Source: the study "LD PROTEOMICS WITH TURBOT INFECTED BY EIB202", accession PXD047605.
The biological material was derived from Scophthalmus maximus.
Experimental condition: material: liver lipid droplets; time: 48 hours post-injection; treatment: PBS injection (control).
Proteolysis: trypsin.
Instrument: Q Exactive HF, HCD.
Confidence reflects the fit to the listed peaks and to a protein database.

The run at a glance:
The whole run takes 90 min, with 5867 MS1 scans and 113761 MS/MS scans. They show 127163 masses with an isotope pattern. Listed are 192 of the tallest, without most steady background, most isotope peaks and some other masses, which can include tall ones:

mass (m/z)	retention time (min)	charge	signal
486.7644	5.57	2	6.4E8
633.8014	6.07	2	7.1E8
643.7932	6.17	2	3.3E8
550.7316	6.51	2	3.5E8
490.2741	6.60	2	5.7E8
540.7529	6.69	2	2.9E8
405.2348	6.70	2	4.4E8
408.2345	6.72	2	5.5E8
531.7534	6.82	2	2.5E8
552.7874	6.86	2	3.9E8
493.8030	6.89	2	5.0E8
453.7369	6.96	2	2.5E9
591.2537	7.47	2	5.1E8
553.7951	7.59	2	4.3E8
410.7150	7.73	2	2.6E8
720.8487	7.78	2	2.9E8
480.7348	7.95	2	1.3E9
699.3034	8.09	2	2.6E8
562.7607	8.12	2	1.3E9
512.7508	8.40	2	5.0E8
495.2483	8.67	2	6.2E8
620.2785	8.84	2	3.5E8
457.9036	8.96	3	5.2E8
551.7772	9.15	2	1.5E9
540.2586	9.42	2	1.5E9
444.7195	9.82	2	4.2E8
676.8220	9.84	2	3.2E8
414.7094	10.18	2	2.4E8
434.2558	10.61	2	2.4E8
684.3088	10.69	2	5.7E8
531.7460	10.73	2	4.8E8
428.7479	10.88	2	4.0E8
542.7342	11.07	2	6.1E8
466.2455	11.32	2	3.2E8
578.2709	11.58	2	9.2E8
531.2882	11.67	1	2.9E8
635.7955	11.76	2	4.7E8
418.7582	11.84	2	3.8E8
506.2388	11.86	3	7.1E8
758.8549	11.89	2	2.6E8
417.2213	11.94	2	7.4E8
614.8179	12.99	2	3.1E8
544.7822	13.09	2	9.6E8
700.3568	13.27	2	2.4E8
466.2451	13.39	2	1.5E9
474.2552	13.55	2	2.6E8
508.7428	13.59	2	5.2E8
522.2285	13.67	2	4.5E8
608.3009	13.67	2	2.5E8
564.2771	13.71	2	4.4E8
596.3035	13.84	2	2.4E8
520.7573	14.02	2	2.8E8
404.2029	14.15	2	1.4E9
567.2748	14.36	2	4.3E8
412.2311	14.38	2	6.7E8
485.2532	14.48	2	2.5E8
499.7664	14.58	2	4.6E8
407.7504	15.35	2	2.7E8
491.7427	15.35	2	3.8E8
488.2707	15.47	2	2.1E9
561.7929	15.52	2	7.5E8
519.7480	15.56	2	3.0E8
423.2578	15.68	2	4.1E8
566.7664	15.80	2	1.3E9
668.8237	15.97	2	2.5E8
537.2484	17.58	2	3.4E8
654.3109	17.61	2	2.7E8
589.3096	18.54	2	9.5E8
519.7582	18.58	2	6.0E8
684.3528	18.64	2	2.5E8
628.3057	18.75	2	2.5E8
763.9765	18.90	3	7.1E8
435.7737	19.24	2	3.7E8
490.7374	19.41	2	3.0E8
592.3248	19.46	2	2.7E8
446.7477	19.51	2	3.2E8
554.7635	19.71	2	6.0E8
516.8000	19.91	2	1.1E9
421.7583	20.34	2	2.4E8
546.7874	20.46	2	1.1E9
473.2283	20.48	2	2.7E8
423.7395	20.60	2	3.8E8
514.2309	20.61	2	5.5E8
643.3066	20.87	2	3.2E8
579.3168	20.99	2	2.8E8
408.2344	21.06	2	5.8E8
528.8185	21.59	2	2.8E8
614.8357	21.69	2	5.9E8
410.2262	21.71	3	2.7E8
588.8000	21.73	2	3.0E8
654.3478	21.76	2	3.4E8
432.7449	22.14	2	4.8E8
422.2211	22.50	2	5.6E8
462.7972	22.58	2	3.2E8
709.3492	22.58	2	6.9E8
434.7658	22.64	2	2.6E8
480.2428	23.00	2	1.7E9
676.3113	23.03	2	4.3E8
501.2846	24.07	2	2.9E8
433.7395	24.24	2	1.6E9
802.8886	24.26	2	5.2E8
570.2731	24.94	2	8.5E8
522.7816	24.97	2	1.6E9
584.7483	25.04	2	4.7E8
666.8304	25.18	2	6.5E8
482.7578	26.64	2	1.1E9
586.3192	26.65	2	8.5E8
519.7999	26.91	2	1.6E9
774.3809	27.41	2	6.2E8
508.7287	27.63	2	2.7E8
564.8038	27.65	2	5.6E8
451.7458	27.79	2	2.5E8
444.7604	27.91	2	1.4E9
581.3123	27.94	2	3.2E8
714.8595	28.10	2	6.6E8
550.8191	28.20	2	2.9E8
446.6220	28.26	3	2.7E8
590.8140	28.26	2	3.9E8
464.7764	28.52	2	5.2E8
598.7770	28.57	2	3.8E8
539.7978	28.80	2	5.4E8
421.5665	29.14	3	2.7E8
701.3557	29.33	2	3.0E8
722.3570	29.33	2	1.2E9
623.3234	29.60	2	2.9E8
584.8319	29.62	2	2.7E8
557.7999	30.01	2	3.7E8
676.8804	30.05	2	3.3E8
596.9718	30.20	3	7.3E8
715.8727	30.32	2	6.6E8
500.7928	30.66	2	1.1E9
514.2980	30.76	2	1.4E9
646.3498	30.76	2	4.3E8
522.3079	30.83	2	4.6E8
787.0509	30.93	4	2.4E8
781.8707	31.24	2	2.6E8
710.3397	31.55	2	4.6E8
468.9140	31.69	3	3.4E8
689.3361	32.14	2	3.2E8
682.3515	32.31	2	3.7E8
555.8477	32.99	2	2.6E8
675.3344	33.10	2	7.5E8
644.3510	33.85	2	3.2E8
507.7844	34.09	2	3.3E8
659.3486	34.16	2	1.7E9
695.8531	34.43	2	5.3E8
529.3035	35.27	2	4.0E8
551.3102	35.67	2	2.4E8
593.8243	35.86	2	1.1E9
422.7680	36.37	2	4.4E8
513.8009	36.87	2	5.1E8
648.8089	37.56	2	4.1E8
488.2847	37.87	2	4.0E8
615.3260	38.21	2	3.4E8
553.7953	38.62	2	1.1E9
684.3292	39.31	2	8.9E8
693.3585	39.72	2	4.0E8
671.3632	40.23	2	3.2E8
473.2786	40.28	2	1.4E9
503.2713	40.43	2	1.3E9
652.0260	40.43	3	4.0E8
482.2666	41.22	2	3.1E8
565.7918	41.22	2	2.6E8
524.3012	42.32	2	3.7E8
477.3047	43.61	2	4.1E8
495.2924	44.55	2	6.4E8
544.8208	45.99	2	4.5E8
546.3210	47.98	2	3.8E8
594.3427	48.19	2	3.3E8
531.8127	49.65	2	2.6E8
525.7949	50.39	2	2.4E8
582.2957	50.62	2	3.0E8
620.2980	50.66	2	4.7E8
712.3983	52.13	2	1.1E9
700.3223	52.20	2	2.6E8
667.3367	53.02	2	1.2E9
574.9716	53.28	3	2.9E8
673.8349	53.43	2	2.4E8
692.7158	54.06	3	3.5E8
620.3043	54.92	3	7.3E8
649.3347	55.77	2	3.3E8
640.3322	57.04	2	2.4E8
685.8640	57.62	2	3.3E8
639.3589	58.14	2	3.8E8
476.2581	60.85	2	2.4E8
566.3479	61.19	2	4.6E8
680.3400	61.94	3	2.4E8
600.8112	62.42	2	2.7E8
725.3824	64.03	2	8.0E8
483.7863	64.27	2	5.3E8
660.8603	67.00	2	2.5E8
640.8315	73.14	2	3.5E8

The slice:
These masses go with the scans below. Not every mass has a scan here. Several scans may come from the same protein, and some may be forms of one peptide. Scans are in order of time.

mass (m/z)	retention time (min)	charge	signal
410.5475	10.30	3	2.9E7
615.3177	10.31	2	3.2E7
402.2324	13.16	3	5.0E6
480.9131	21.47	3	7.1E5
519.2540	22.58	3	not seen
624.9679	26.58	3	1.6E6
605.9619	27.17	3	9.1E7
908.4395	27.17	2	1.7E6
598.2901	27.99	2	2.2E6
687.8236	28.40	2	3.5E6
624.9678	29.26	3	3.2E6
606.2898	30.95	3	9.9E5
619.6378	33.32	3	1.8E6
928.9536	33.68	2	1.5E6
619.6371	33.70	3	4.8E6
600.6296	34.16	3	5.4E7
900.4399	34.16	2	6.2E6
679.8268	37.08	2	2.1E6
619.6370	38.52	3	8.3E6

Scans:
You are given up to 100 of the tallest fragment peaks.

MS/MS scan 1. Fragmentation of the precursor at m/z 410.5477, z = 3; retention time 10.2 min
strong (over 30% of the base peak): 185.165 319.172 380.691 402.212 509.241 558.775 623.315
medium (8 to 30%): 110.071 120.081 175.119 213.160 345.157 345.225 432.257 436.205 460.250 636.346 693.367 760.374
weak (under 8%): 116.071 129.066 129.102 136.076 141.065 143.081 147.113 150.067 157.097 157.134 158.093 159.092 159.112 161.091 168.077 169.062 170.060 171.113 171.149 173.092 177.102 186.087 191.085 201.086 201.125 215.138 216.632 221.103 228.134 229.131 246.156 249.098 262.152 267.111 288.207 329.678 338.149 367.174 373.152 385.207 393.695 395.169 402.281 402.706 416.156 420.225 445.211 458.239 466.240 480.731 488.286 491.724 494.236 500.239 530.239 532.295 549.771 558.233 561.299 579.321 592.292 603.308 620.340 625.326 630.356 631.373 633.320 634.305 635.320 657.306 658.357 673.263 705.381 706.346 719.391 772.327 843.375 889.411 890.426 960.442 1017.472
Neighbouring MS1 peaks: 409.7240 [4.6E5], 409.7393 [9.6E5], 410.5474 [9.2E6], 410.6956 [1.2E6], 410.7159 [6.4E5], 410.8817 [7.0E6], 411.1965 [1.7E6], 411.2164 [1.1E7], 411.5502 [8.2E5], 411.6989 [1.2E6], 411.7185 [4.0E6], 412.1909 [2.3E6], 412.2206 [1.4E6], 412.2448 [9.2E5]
Assigned peaks: y1 = 175.12; y2 = 246.16; y3 = 345.23; y4 = 460.25; y5 = 623.32; y6 = 760.37; y6++ = 380.69; y7 = 889.41; y7++ = 445.21; y8++ = 480.73; y9 = 1017.47; y9++ = 509.24; y10++ = 558.78; b2 = 213.16; y1-NH3 = 158.09; y2-NH3 = 229.13; y7-H2O++ = 436.21; y9-H2O++ = 500.24; y10-H2O++ = 549.77; a2 = 185.17; internal-GA = 129.07; internal-VG-CO = 129.10; internal-VG = 157.10; internal-VA = 171.11; internal-AE-CO = 173.09; internal-AE = 201.09; internal-VGA = 228.13; internal-EH-H2O = 249.10; internal-EH = 267.11; internal-GAEH = 395.17; internal-HYD = 416.16; H immonium = 110.07; Y immonium = 136.08
Peptide: IVGAEHYDVAR
Conf.: 99%
Lower-ranked matches: -
Source protein: ATP synthase subunit beta (atp5f1b, A0A8D3C1A9)

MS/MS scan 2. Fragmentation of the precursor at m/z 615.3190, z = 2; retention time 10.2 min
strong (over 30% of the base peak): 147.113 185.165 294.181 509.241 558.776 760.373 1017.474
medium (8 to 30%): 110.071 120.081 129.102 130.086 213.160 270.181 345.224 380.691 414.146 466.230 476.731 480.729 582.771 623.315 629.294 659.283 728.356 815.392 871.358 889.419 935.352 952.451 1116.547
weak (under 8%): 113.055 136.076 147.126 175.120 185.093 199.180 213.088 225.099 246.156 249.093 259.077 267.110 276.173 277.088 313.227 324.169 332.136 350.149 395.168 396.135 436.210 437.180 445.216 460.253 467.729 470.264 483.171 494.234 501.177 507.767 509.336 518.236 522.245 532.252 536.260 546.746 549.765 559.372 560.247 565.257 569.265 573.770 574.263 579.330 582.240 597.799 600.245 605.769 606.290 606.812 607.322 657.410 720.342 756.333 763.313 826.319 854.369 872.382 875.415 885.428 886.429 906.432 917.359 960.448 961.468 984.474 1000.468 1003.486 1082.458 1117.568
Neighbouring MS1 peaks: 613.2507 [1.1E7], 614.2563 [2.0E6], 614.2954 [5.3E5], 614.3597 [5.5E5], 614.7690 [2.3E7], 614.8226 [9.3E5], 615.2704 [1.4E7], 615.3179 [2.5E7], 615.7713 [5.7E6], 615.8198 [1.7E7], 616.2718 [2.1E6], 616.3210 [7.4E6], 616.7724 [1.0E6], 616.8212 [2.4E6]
The same neutral mass as scan 1, in a different charge state and at about the same time. Recurring here: that scan's y6, y6++, y7, y7++, y8++, y9, y9++ and y10++.
Assigned peaks: y1 = 175.12; y2 = 246.16; y3 = 345.22; y4 = 460.25; y5 = 623.32; y6 = 760.37; y6++ = 380.69; y7 = 889.42; y7++ = 445.22; y8 = 960.45; y8++ = 480.73; y9 = 1017.47; y9++ = 509.24; y10 = 1116.55; y10++ = 558.78; b2 = 213.16; b3 = 270.18; b5 = 470.26; b6 = 607.32; b9 = 984.47; y5-NH3 = 606.29; y7-NH3 = 872.38; y7-H2O++ = 436.21; y10-H2O++ = 549.77; a2 = 185.17; precursor-NH3++ = 606.81; internal-EH = 267.11; internal-GAEH = 395.17; H immonium = 110.07; Y immonium = 136.08
Peptide: IVGAEHYDVAR
Conf.: 99%
Lower-ranked matches: -
Source protein: ATP synthase subunit beta (atp5f1b, A0A8D3C1A9)

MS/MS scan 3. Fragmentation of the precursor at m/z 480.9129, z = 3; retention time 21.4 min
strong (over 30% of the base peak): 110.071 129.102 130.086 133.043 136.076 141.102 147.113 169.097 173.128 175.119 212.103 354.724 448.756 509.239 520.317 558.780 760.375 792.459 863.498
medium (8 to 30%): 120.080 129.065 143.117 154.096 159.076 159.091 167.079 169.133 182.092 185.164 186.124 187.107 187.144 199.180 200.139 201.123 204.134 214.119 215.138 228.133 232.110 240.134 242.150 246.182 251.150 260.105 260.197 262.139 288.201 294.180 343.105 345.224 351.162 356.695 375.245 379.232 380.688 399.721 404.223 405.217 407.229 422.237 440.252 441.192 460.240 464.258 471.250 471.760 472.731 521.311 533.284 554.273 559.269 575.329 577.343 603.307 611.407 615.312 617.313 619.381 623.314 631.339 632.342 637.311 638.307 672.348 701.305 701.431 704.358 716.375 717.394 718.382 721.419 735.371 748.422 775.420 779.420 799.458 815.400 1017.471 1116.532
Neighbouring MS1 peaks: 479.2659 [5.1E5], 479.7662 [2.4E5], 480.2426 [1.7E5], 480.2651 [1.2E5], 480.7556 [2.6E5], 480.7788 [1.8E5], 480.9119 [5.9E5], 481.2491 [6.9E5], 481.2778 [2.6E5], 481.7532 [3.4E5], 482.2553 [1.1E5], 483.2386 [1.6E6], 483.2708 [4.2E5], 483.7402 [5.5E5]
Against scan 2, this peptide measures about 211.09 Da heavier. Shared peaks include that scan's y3, y5, y6, y6++, y9, y9++, y10 and y10++.
Assigned peaks: y1 = 175.12; y3 = 345.22; y5 = 623.31; y6 = 760.38; y6++ = 380.69; y9 = 1017.47; y9++ = 509.24; y10 = 1116.53; y10++ = 558.78; y11++ = 615.31; y12++ = 672.35; b2 = 212.10; b4-NH3 = 407.23; b5-NH3 = 464.26; internal-VGA = 228.13; H immonium = 110.07; Y immonium = 136.08
Peptide: PNIVGAEHYDVAR
Conf.: 99%
Lower-ranked matches: -
Source protein: ATP synthase subunit beta (atp5f1b, A0A8D3C1A9)

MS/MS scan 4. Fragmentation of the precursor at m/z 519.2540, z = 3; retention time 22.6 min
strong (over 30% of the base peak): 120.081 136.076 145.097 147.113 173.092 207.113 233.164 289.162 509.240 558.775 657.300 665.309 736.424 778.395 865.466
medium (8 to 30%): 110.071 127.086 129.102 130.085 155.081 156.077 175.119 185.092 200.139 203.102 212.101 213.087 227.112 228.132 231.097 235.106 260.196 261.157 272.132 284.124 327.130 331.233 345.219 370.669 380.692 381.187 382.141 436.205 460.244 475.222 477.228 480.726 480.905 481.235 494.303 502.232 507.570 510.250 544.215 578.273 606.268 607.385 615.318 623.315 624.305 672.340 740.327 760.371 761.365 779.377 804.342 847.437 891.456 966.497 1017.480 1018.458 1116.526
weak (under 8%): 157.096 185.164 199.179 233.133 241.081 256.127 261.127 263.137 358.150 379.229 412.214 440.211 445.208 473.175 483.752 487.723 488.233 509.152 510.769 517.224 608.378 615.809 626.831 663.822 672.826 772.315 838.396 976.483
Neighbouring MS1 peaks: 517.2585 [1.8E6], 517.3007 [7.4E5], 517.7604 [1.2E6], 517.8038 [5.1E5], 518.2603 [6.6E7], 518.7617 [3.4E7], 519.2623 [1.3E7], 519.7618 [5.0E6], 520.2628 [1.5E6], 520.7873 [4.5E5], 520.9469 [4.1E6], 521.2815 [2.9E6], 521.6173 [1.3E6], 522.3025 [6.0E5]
Against scan 3, this peptide measures about 115.02 Da heavier. Shared peaks include that scan's y6, y6++, y9, y9++, y10, y10++, y11++ and y12++. Shifted by that mass: scan 3's b2 to 327.13 (b3 here).
Assigned peaks: y1 = 175.12; y3 = 345.22; y4 = 460.24; y5 = 623.32; y6 = 760.37; y6++ = 380.69; y7++ = 445.21; y8++ = 480.73; y9 = 1017.48; y9++ = 509.24; y10 = 1116.53; y10++ = 558.78; y11++ = 615.32; y12++ = 672.34; b2 = 213.09; b3 = 327.13; b4 = 440.21; b11++ = 606.27; y7-H2O++ = 436.21; y12-NH3++ = 663.82; a2 = 185.09; internal-VGA = 228.13; H immonium = 110.07; Y immonium = 136.08
Peptide: DPNIVGAEHYDVAR
Conf.: 99%
Lower-ranked matches: -
Source protein: ATP synthase subunit beta (atp5f1b, A0A8D3C1A9)

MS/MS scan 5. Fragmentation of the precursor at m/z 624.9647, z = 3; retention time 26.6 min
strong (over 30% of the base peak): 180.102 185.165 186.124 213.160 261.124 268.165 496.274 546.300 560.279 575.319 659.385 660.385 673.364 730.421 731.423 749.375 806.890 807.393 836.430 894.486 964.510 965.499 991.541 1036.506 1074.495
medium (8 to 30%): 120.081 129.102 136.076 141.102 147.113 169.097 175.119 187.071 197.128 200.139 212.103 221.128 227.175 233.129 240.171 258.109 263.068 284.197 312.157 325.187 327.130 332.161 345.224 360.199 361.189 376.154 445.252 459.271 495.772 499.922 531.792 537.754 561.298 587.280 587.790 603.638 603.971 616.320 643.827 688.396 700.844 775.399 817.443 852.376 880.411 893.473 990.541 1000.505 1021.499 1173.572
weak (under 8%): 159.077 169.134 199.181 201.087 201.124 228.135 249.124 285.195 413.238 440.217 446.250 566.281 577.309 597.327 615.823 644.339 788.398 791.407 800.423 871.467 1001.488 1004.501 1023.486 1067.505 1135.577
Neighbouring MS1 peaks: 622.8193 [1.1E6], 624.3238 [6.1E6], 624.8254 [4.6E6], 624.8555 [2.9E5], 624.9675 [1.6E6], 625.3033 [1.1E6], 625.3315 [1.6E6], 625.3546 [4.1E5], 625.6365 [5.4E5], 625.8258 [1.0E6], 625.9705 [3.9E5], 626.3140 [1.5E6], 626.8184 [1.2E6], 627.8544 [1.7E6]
Assigned peaks: y1 = 175.12; y3 = 345.22; y5++ = 312.16; y9 = 1074.50; y9++ = 537.75; y10 = 1173.57; y10++ = 587.28; y11++ = 643.83; y12++ = 700.84; y13++ = 749.38; y13+++ = 499.92; y14++ = 806.89; y15++ = 880.41; b2 = 261.12; b3 = 376.15; b2-CH4SO = 197.13; a2 = 233.13; precursor-CH4SO+++ = 603.64; Y immonium = 136.08; precursor-CH4SO+++ isotope = 603.97; y14++ isotope = 807.39
Peptide: IM(+15.99)DPNIVGAEH(+57.02)YDVAR
Conf.: 30%
Lower-ranked matches: IM(+15.99)DPNIVGAE(+57.02)HYDVAR (confidence 5%); anything else (confidence 65%)
Source protein: ATP synthase subunit beta (atp5f1b, A0A8D3C1A9), if the peptide is right

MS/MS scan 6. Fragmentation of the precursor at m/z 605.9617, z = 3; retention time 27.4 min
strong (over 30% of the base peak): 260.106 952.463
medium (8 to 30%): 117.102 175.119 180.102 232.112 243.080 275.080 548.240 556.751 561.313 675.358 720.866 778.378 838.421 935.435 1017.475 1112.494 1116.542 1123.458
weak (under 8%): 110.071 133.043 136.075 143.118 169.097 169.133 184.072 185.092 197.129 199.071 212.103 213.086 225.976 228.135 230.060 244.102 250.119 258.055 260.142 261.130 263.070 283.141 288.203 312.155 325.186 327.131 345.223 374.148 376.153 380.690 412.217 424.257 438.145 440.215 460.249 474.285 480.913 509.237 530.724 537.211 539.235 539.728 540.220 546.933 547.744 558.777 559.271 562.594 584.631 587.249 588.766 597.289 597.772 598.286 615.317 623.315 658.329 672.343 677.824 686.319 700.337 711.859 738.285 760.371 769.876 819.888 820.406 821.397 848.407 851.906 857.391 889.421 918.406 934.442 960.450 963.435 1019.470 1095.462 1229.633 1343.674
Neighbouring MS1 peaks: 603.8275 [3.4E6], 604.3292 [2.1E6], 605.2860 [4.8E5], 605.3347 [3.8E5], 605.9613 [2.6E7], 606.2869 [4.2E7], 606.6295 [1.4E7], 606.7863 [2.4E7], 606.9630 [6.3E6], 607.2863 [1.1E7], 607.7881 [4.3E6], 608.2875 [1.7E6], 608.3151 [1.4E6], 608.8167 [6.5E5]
Relative to scan 4, the neutral mass is about 260.12 Da heavier. The peaks in common include that scan's y6, y6++, y9, y9++, y10, y10++, y11++ and y12++. Shifted by that mass: that scan's b3 to 587.25 (b5 here), b4 to 700.34 (b6 here).
Assigned peaks: y1 = 175.12; y3 = 345.22; y4 = 460.25; y5 = 623.32; y6 = 760.37; y6++ = 380.69; y7 = 889.42; y8 = 960.45; y9 = 1017.48; y9++ = 509.24; y10 = 1116.54; y10++ = 558.78; y11 = 1229.63; y11++ = 615.32; y12 = 1343.67; y12++ = 672.34; y13++ = 720.87; y13+++ = 480.91; y14++ = 778.38; y15++ = 851.91; b2 = 261.13; b3 = 376.15; b5 = 587.25; b6 = 700.34; b11++ = 597.29; b15++ = 821.40; y13-H2O++ = 711.86; y14-NH3++ = 769.88; b2-CH4SO = 197.13; b3-CH4SO = 312.16; b8-H2O = 838.42; b11-NH3++ = 588.77; precursor-CH4SO+++ = 584.63; internal-VGA = 228.14; internal-PNI = 325.19; internal-DPN = 327.13; internal-PNIV = 424.26; internal-DPNI = 440.22; H immonium = 110.07; Y immonium = 136.08
Peptide: IM(+15.99)DPNIVGAEHYDVAR
Conf.: 99%
Lower-ranked matches: -
Source protein: ATP synthase subunit beta (atp5f1b, A0A8D3C1A9)
Looks chimeric with: VC(+57.02)NYNSWIR, charge 2, m/z 606.29; its peaks: b2 = 260.11; y2 = 288.20; b3 = 374.15; y3 = 474.29; b4 = 537.21; y4 = 561.31; y5 = 675.36; b6 = 738.29; y7 = 952.46; y8 = 1112.49

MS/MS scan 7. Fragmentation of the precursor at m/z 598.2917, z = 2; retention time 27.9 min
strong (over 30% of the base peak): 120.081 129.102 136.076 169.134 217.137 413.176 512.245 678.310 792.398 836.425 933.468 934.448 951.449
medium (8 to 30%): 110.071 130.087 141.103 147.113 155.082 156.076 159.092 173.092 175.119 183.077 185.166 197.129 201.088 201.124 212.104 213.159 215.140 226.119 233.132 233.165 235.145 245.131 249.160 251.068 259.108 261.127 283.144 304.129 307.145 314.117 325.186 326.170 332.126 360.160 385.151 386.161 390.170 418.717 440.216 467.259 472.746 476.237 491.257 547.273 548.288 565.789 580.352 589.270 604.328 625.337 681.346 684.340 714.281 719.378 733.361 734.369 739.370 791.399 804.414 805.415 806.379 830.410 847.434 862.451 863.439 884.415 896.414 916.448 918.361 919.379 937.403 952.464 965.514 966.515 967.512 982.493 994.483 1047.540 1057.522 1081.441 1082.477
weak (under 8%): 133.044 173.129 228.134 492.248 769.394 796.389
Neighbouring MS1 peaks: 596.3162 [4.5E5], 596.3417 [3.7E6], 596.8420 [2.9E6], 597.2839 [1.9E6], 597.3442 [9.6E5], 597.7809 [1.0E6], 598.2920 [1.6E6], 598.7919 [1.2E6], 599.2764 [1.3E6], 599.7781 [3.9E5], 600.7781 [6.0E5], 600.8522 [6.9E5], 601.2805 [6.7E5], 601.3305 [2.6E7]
Assigned peaks: y1 = 156.08; y4 = 413.18; y5 = 512.25; y6 = 625.34; y7 = 739.37; y8 = 836.43; y8++ = 418.72; y9 = 951.45; y9++ = 476.24; y10 = 1082.48; b2 = 245.13; b3 = 360.16; b6 = 684.34; a2 = 217.14; internal-VGA = 228.13; internal-PNI = 325.19; internal-DPNI = 440.22; H immonium = 110.07
Peptide: IMDPNIVGAEH
Conf.: 99%
Lower-ranked matches: -
Source protein: ATP synthase subunit beta (atp5f1b, A0A8D3C1A9)

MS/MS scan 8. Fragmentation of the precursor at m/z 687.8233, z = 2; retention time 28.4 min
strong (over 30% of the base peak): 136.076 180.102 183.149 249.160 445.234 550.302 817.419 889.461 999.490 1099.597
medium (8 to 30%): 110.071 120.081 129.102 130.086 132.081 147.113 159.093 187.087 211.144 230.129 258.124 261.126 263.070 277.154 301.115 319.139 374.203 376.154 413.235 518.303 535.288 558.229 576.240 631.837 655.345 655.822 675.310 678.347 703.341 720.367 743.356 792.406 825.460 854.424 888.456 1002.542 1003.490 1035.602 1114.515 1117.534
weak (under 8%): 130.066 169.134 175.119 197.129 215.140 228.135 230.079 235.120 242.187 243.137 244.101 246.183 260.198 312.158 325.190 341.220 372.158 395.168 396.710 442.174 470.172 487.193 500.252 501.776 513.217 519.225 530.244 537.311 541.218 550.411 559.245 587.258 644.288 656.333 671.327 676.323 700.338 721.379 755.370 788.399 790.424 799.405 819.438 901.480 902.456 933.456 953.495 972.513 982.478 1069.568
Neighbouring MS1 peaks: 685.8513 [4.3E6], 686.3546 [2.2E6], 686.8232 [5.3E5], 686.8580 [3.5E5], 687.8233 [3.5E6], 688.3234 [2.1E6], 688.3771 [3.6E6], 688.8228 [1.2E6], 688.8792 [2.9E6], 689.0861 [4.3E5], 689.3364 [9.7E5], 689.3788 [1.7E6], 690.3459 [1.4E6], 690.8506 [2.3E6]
Against scan 6, this peptide measures about 441.23 Da lighter. The peaks in common include that scan's b2, b3, b5 and b6. Moved by the same mass: scan 6's y6 to 319.14 (y2 here), y8 to 519.23 (y4 here), y9 to 576.24 (y5 here), y10 to 675.31 (y6 here), y11 to 788.40 (y7 here).
Assigned peaks: y2 = 319.14; y4 = 519.23; y5 = 576.24; y6 = 675.31; y7 = 788.40; y9 = 999.49; y9++ = 500.25; y10 = 1114.52; b2 = 261.13; b3 = 376.15; b5 = 587.26; b6 = 700.34; b7 = 799.41; y5-H2O = 558.23; y9-NH3 = 982.48; b2-CH4SO = 197.13; b3-CH4SO = 312.16; precursor-CH4SO++ = 655.82; H immonium = 110.07; Y immonium = 136.08
Peptide: IM(+15.99)DPNIVGAEHY
Conf.: 99%
Lower-ranked matches: -
Source protein: ATP synthase subunit beta (atp5f1b, A0A8D3C1A9)

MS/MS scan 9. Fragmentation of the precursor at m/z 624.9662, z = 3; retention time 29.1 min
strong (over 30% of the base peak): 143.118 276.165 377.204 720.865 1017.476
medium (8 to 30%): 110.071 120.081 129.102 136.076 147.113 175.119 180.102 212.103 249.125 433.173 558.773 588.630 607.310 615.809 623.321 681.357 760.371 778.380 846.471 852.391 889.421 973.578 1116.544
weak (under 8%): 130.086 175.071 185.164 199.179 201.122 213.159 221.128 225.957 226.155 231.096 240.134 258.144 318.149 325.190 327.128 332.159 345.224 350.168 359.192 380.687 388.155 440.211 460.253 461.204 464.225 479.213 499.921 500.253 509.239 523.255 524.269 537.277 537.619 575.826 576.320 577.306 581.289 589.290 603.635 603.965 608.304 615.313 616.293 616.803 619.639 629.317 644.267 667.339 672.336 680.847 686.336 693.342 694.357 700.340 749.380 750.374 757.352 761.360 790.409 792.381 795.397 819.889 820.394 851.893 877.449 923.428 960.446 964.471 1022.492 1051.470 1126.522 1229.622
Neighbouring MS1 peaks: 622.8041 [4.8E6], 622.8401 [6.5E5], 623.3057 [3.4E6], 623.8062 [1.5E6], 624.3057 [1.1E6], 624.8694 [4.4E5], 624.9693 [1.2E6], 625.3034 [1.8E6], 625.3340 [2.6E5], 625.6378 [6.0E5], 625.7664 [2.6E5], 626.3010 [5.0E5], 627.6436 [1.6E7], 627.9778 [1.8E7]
Relative to scan 6, this peptide measures about 57.01 Da heavier. Recurring here: that scan's y10, y10++, y11, y11++, y12++, y13++, y14++ and y15++. Shifted by that mass: scan 6's b2 to 318.15, b3 to 433.17, b5 to 644.27, b6 to 757.35.
Assigned peaks: y1 = 175.12; y3 = 345.22; y4 = 460.25; y5 = 623.32; y6 = 760.37; y6++ = 380.69; y7 = 889.42; y8 = 960.45; y9 = 1017.48; y9++ = 509.24; y10 = 1116.54; y10++ = 558.77; y11 = 1229.62; y11++ = 615.31; y12++ = 672.34; y13++ = 720.87; y14++ = 778.38; y15++ = 851.89; b2 = 318.15; b3 = 433.17; b5 = 644.27; b6 = 757.35; y15-CH4SO++ = 819.89; a1 = 143.12; precursor-CH4SO+++ = 603.64; internal-IV-CO = 185.16; internal-PN = 212.10; internal-IV = 213.16; internal-DPN = 327.13; internal-DPNI = 440.21; H immonium = 110.07; Y immonium = 136.08; precursor-CH4SO+++ isotope = 603.97; y15-CH4SO++ isotope = 820.39; y15++ isotope = 852.39
Peptide: (+57.02)-IM(+15.99)DPNIVGAEHYDVAR
Conf.: 85%
Lower-ranked matches: anything else (confidence 15%)
Source protein: ATP synthase subunit beta (atp5f1b, A0A8D3C1A9)

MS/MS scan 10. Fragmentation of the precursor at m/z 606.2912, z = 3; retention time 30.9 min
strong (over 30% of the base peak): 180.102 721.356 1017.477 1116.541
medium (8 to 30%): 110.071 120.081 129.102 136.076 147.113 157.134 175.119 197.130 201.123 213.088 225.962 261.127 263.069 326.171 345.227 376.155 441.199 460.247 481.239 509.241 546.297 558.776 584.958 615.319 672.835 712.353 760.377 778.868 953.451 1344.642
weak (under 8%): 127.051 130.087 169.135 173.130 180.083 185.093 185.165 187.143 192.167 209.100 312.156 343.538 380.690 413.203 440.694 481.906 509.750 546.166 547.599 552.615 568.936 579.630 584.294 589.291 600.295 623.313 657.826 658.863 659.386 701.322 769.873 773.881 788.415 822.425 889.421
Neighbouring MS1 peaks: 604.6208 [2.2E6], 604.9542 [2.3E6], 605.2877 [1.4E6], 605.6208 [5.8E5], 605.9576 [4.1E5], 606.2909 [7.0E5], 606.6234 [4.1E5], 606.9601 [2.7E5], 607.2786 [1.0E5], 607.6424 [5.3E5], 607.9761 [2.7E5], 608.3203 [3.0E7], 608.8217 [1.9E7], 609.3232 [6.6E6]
Against scan 6, the neutral mass is about 0.99 Da heavier. Shared peaks include scan 6's y6, y6++, y7, y9, y9++, y10, y10++ and y11++. Moved by the same mass, divided by the ion's charge: scan 6's b6 to 701.32, y12 to 1344.64, y12++ to 672.84, y13++ to 721.36, y13+++ to 481.24.
Assigned peaks: y1 = 175.12; y3 = 345.23; y4 = 460.25; y5 = 623.31; y5++ = 312.16; y6 = 760.38; y6++ = 380.69; y7 = 889.42; y9 = 1017.48; y9++ = 509.24; y10 = 1116.54; y10++ = 558.78; y11++ = 615.32; y12 = 1344.64; y12++ = 672.84; y13++ = 721.36; y13+++ = 481.24; y14++ = 778.87; b2 = 261.13; b3 = 376.16; b6 = 701.32; y13-H2O++ = 712.35; y14-H2O++ = 769.87; b2-CH4SO = 197.13; precursor-CH4SO+++ = 584.96; precursor-H2O+++ = 600.30; internal-DP-CO = 185.09; internal-DP = 213.09; internal-M(+15.99)D = 263.07; internal-PN(+0.98)I = 326.17; internal-DPN(+0.98)I = 441.20; H immonium = 110.07; Y immonium = 136.08
Peptide: IM(+15.99)DPN(+0.98)IVGAEHYDVAR
Conf.: 98%
Lower-ranked matches: -
Source protein: ATP synthase subunit beta (atp5f1b, A0A8D3C1A9)

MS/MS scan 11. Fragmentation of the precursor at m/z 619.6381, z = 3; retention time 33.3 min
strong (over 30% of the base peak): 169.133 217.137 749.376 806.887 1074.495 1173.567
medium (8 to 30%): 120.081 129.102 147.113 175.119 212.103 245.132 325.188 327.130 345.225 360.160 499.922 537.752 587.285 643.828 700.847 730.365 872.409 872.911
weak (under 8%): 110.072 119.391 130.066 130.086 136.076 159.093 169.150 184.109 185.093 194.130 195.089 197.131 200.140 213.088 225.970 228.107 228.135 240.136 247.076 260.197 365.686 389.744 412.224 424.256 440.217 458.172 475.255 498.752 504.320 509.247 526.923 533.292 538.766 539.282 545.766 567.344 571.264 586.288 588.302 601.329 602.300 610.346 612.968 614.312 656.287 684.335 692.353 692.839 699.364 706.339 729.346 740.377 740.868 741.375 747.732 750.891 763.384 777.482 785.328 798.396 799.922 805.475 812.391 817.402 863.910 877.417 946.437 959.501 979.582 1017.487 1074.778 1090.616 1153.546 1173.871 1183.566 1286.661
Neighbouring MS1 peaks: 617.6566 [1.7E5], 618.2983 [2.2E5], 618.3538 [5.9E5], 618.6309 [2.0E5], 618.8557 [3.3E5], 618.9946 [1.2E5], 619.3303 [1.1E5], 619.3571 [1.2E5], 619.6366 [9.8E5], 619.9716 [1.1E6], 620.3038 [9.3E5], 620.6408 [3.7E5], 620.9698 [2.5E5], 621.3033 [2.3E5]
Relative to scan 6, this peptide measures about 41.03 Da heavier. The peaks in common include that scan's y1 and y3. Shifted by that mass, divided by the ion's charge: that scan's y15++ to 872.41.
Assigned peaks: y1 = 175.12; y3 = 345.23; y6 = 817.40; y7 = 946.44; y8 = 1017.49; y8++ = 509.25; y9 = 1074.50; y9++ = 537.75; y10 = 1173.57; y10++ = 587.29; y11 = 1286.66; y11++ = 643.83; y12++ = 700.85; y13++ = 749.38; y13+++ = 499.92; y14++ = 806.89; y15++ = 872.41; b2 = 245.13; b3 = 360.16; b6 = 684.34; y13-H2O++ = 740.38; y13-NH3++ = 740.87; a2 = 217.14; internal-PN-CO = 184.11; internal-DP-CO = 185.09; internal-NI-CO = 200.14; internal-PN = 212.10; internal-DP = 213.09; internal-NI = 228.14; internal-MD = 247.08; internal-PNI = 325.19; internal-DPN = 327.13; internal-PNIV = 424.26; internal-DPNI = 440.22; internal-MDPN = 458.17; H immonium = 110.07; Y immonium = 136.08; y13-NH3++ isotope = 741.38; y15++ isotope = 872.91
Peptide: IMDPNIVGAEH(+57.02)YDVAR
Conf.: 65%
Lower-ranked matches: IMDPNIVGAEHYD(+57.02)VAR (confidence 10%); anything else (confidence 25%)
Source protein: ATP synthase subunit beta (atp5f1b, A0A8D3C1A9), if the peptide is right

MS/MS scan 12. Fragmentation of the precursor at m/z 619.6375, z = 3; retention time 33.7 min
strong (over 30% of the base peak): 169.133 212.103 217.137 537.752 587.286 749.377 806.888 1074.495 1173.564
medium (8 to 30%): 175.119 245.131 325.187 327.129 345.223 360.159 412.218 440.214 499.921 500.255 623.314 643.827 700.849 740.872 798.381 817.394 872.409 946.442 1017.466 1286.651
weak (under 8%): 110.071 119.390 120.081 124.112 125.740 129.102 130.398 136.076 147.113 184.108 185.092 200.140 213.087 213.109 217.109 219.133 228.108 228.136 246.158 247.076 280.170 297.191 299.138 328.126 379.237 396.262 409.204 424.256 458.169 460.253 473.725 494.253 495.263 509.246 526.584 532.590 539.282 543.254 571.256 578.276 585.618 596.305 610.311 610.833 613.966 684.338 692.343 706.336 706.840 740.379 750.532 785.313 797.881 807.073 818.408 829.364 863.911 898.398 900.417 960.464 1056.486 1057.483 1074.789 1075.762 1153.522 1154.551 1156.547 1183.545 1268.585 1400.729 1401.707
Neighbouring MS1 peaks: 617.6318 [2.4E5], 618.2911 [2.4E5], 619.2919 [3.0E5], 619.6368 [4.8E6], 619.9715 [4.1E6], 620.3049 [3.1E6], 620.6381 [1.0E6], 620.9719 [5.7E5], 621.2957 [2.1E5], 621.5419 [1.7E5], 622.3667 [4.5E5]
Compared with scan 9, this peptide measures about 15.99 Da lighter. The peaks in common include that scan's y1, y3, y4 and y5.
Assigned peaks: y1 = 175.12; y2 = 246.16; y3 = 345.22; y4 = 460.25; y5 = 623.31; y6 = 817.39; y6++ = 409.20; y7 = 946.44; y7++ = 473.73; y8 = 1017.47; y8++ = 509.25; y9 = 1074.50; y9++ = 537.75; y10 = 1173.56; y10++ = 587.29; y11 = 1286.65; y11++ = 643.83; y12++ = 700.85; y13++ = 749.38; y13+++ = 499.92; y14++ = 806.89; y15++ = 872.41; b2 = 245.13; b3 = 360.16; b5 = 571.26; b6 = 684.34; y9-H2O = 1056.49; y10-NH3 = 1156.55; y10-H2O++ = 578.28; y12-NH3++ = 692.34; y13-H2O++ = 740.38; y14-H2O++ = 797.88; y14-NH3++ = 798.38; a2 = 217.14; precursor-NH3+++ = 613.97; internal-PN-CO = 184.11; internal-DP-CO = 185.09; internal-NI-CO = 200.14; internal-PN = 212.10; internal-DP = 213.09; internal-NI = 228.14; internal-MD = 247.08; internal-PNI = 325.19; internal-DPN = 327.13; internal-PNIV = 424.26; internal-DPNI = 440.21; internal-MDPN = 458.17; H immonium = 110.07; Y immonium = 136.08; internal-PN isotope = 213.11; y13+++ isotope = 500.26
Peptide: IMDPNIVGAEH(+57.02)YDVAR
Conf.: 90%
Lower-ranked matches: -
Source protein: ATP synthase subunit beta (atp5f1b, A0A8D3C1A9)

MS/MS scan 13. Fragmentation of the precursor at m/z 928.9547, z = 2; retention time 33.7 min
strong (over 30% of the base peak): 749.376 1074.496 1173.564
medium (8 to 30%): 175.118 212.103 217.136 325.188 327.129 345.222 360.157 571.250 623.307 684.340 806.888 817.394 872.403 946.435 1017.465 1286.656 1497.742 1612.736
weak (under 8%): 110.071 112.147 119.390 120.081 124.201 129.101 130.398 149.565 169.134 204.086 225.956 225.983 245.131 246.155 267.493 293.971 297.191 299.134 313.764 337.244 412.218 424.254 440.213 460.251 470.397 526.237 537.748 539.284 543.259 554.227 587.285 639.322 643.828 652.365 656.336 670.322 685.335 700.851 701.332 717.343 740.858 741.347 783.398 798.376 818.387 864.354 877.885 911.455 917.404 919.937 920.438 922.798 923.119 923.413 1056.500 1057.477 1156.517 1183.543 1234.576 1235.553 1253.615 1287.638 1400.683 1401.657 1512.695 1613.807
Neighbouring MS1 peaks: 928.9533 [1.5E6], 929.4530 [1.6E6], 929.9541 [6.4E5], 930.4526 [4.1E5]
Same neutral mass as scan 12, at another charge and at about the same time. Shared peaks include that scan's y10, y10++, y11, y11++, y12++, y13++, y14++ and y15++.
Assigned peaks: y1 = 175.12; y2 = 246.16; y3 = 345.22; y4 = 460.25; y5 = 623.31; y6 = 817.39; y7 = 946.44; y8 = 1017.47; y9 = 1074.50; y9++ = 537.75; y10 = 1173.56; y10++ = 587.29; y11 = 1286.66; y11++ = 643.83; y12 = 1400.68; y12++ = 700.85; y13 = 1497.74; y13++ = 749.38; y14++ = 806.89; y15++ = 872.40; b2 = 245.13; b3 = 360.16; b5 = 571.25; b6 = 684.34; b7 = 783.40; b9 = 911.46; b11 = 1234.58; b13 = 1512.70; y9-H2O = 1056.50; y9-NH3 = 1057.48; y10-NH3 = 1156.52; y13-NH3++ = 740.86; y14-NH3++ = 798.38; b5-NH3 = 554.23; a2 = 217.14; a5 = 543.26; precursor-H2O++ = 919.94; precursor-NH3++ = 920.44; internal-PN = 212.10; internal-PNI = 325.19; internal-DPN = 327.13; internal-PNIV = 424.25; internal-DPNI = 440.21; H immonium = 110.07
Peptide: IMDPNIVGAEH(+57.02)YDVAR
Conf.: 90%
Lower-ranked matches: -
Source protein: ATP synthase subunit beta (atp5f1b, A0A8D3C1A9)

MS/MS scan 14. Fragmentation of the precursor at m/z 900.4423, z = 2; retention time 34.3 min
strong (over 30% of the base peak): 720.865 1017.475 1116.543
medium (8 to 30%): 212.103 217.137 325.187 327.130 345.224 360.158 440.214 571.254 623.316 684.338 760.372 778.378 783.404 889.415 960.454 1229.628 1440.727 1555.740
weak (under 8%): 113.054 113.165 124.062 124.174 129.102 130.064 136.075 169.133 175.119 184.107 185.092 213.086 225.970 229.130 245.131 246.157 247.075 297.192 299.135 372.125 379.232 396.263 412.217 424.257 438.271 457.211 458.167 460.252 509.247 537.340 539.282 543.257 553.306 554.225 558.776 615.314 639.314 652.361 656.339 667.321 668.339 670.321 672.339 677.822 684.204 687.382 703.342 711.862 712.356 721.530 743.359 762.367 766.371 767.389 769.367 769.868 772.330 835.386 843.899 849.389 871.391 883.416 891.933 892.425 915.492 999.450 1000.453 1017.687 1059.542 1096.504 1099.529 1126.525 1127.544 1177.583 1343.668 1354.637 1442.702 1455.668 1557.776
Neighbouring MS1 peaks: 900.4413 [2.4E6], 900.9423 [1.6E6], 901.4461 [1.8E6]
Relative to scan 12, the neutral mass is about 57.02 Da lighter. Recurring here: that scan's b3, b5, b6, y1, y2, y3, y4 and y5. Shifted by that mass, divided by the ion's charge: scan 12's y6 to 760.37, y7 to 889.42, y8 to 960.45, y9 to 1017.48, y9++ to 509.25.
Assigned peaks: y1 = 175.12; y2 = 246.16; y3 = 345.22; y4 = 460.25; y5 = 623.32; y6 = 760.37; y7 = 889.42; y8 = 960.45; y9 = 1017.48; y9++ = 509.25; y10 = 1116.54; y10++ = 558.78; y11 = 1229.63; y11++ = 615.31; y12 = 1343.67; y12++ = 672.34; y13 = 1440.73; y13++ = 720.87; y14 = 1555.74; y14++ = 778.38; y15++ = 843.90; b2 = 245.13; b3 = 360.16; b4 = 457.21; b5 = 571.25; b6 = 684.34; b7 = 783.40; b13 = 1455.67; y2-NH3 = 229.13; y9-NH3 = 1000.45; y13-H2O++ = 711.86; y13-NH3++ = 712.36; y14-NH3++ = 769.87; y15-NH3++ = 835.39; b5-NH3 = 554.23; a2 = 217.14; a5 = 543.26; a6 = 656.34; precursor-NH3++ = 891.93; internal-PN-CO = 184.11; internal-DP-CO = 185.09; internal-PN = 212.10; internal-DP = 213.09; internal-MD = 247.08; internal-PNI = 325.19; internal-DPN = 327.13; internal-PNIV = 424.26; internal-DPNI = 440.21; Y immonium = 136.08
Peptide: IMDPNIVGAEHYDVAR
Conf.: 99%
Lower-ranked matches: -
Source protein: ATP synthase subunit beta (atp5f1b, A0A8D3C1A9)

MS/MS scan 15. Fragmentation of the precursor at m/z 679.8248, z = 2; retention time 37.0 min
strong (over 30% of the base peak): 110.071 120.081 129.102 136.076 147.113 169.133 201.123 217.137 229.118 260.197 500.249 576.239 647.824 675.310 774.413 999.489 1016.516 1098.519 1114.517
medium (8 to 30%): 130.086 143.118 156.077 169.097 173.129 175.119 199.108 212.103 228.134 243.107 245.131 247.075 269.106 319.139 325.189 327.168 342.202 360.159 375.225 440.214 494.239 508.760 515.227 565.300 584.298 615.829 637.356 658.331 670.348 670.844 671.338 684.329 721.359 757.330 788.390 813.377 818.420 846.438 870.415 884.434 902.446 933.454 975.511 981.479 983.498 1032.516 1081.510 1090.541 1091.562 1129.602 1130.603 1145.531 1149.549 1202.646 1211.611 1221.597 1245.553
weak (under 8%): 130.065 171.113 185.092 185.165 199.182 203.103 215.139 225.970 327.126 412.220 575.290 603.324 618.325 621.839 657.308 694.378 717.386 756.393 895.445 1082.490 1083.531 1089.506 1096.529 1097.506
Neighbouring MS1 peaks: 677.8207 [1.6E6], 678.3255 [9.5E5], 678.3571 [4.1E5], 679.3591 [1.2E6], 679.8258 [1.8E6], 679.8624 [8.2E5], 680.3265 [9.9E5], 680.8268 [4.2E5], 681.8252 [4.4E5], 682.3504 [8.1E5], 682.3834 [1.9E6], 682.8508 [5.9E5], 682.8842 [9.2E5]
Compared with scan 8, the neutral mass is about 16.00 Da lighter. The peaks in common include that scan's y2, y5, y6, y7, y9, y9++ and y10. Shifted by that mass: that scan's b2 to 245.13, b3 to 360.16, b6 to 684.33.
Assigned peaks: y2 = 319.14; y5 = 576.24; y6 = 675.31; y7 = 788.39; y8 = 902.45; y9 = 999.49; y9++ = 500.25; y10 = 1114.52; y11 = 1245.55; b2 = 245.13; b3 = 360.16; b6 = 684.33; y6-H2O = 657.31; y8-H2O = 884.43; y9-H2O = 981.48; a2 = 217.14; internal-VGA = 228.13; internal-PNI = 325.19; internal-DPNI = 440.21; H immonium = 110.07; Y immonium = 136.08
Peptide: IMDPNIVGAEHY
Conf.: 99%
Lower-ranked matches: -
Source protein: ATP synthase subunit beta (atp5f1b, A0A8D3C1A9)

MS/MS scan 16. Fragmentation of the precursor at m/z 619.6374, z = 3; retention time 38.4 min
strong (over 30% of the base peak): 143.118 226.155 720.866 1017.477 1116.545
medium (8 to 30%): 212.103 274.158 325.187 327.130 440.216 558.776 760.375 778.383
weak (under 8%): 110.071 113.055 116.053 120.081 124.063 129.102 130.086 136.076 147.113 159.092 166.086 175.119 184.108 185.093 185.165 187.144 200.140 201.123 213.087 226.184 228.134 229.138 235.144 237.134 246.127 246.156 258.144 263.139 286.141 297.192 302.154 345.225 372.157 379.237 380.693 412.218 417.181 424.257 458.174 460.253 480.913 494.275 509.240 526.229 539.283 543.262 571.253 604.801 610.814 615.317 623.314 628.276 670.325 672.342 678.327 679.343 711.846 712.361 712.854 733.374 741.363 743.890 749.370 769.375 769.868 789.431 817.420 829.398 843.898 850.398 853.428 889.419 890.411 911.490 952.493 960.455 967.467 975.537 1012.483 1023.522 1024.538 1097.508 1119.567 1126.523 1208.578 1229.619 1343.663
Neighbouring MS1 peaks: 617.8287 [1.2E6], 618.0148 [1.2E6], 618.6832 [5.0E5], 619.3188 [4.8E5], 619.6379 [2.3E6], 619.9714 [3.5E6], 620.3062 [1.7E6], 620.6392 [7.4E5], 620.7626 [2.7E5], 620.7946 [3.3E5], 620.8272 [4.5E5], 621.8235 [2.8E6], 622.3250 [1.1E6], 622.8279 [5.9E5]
Same precursor as scan 12, but 5 min later. A modification may sit on another residue here, which would move the fragments between the two sites. Recurring here: scan 12's y1, y2, y3, y4 and y5.
Assigned peaks: y1 = 175.12; y2 = 246.16; y3 = 345.23; y4 = 460.25; y5 = 623.31; y6 = 760.38; y6++ = 380.69; y7 = 889.42; y8 = 960.46; y9 = 1017.48; y9++ = 509.24; y10 = 1116.55; y10++ = 558.78; y11 = 1229.62; y11++ = 615.32; y12 = 1343.66; y12++ = 672.34; y13++ = 720.87; y13+++ = 480.91; y14++ = 778.38; y15++ = 843.90; b2 = 302.15; b3 = 417.18; b5 = 628.28; b6 = 741.36; y14-H2O++ = 769.38; y14-NH3++ = 769.87; a1 = 143.12; a2 = 274.16; internal-PN-CO = 184.11; internal-DP-CO = 185.09; internal-NI-CO = 200.14; internal-PN = 212.10; internal-DP = 213.09; internal-NI = 228.13; internal-DVA = 286.14; internal-PNI = 325.19; internal-DPN = 327.13; internal-PNIV = 424.26; internal-DPNI = 440.22; internal-MDPN = 458.17; H immonium = 110.07; Y immonium = 136.08
Peptide: (+57.02)-IMDPNIVGAEHYDVAR
Conf.: 85%
Lower-ranked matches: anything else (confidence 15%)
Source protein: ATP synthase subunit beta (atp5f1b, A0A8D3C1A9)

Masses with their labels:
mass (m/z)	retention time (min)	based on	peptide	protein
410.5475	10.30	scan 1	IVGAEHYDVAR	atp5f1b
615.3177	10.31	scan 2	IVGAEHYDVAR	atp5f1b
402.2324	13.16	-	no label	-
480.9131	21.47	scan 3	PNIVGAEHYDVAR	atp5f1b
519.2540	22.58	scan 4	DPNIVGAEHYDVAR	atp5f1b
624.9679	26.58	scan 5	IM(+15.99)DPNIVGAEH(+57.02)YDVAR (only a guess)	atp5f1b, if the peptide is right
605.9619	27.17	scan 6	IM(+15.99)DPNIVGAEHYDVAR	atp5f1b
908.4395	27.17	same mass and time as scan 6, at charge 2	IM(+15.99)DPNIVGAEHYDVAR	atp5f1b
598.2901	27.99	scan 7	IMDPNIVGAEH	atp5f1b
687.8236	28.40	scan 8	IM(+15.99)DPNIVGAEHY	atp5f1b
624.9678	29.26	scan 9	(+57.02)-IM(+15.99)DPNIVGAEHYDVAR	atp5f1b
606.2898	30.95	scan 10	IM(+15.99)DPN(+0.98)IVGAEHYDVAR	atp5f1b
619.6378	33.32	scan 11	IMDPNIVGAEH(+57.02)YDVAR (uncertain)	atp5f1b, if the peptide is right
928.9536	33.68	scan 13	IMDPNIVGAEH(+57.02)YDVAR	atp5f1b
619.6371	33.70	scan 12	IMDPNIVGAEH(+57.02)YDVAR	atp5f1b
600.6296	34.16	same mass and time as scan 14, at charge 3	IMDPNIVGAEHYDVAR	atp5f1b
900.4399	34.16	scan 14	IMDPNIVGAEHYDVAR	atp5f1b
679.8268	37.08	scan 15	IMDPNIVGAEHY	atp5f1b
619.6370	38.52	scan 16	(+57.02)-IMDPNIVGAEHYDVAR	atp5f1b

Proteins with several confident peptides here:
- Scans 1, 2, 3, 4, 6, 7, 8, 9, 10, 12, 13, 14, 15 and 16: 6 peptides of ATP synthase subunit beta (atp5f1b, A0A8D3C1A9). These scans cover residues 441-456 of its 562 residues. Scans 5 and 11 may belong here too.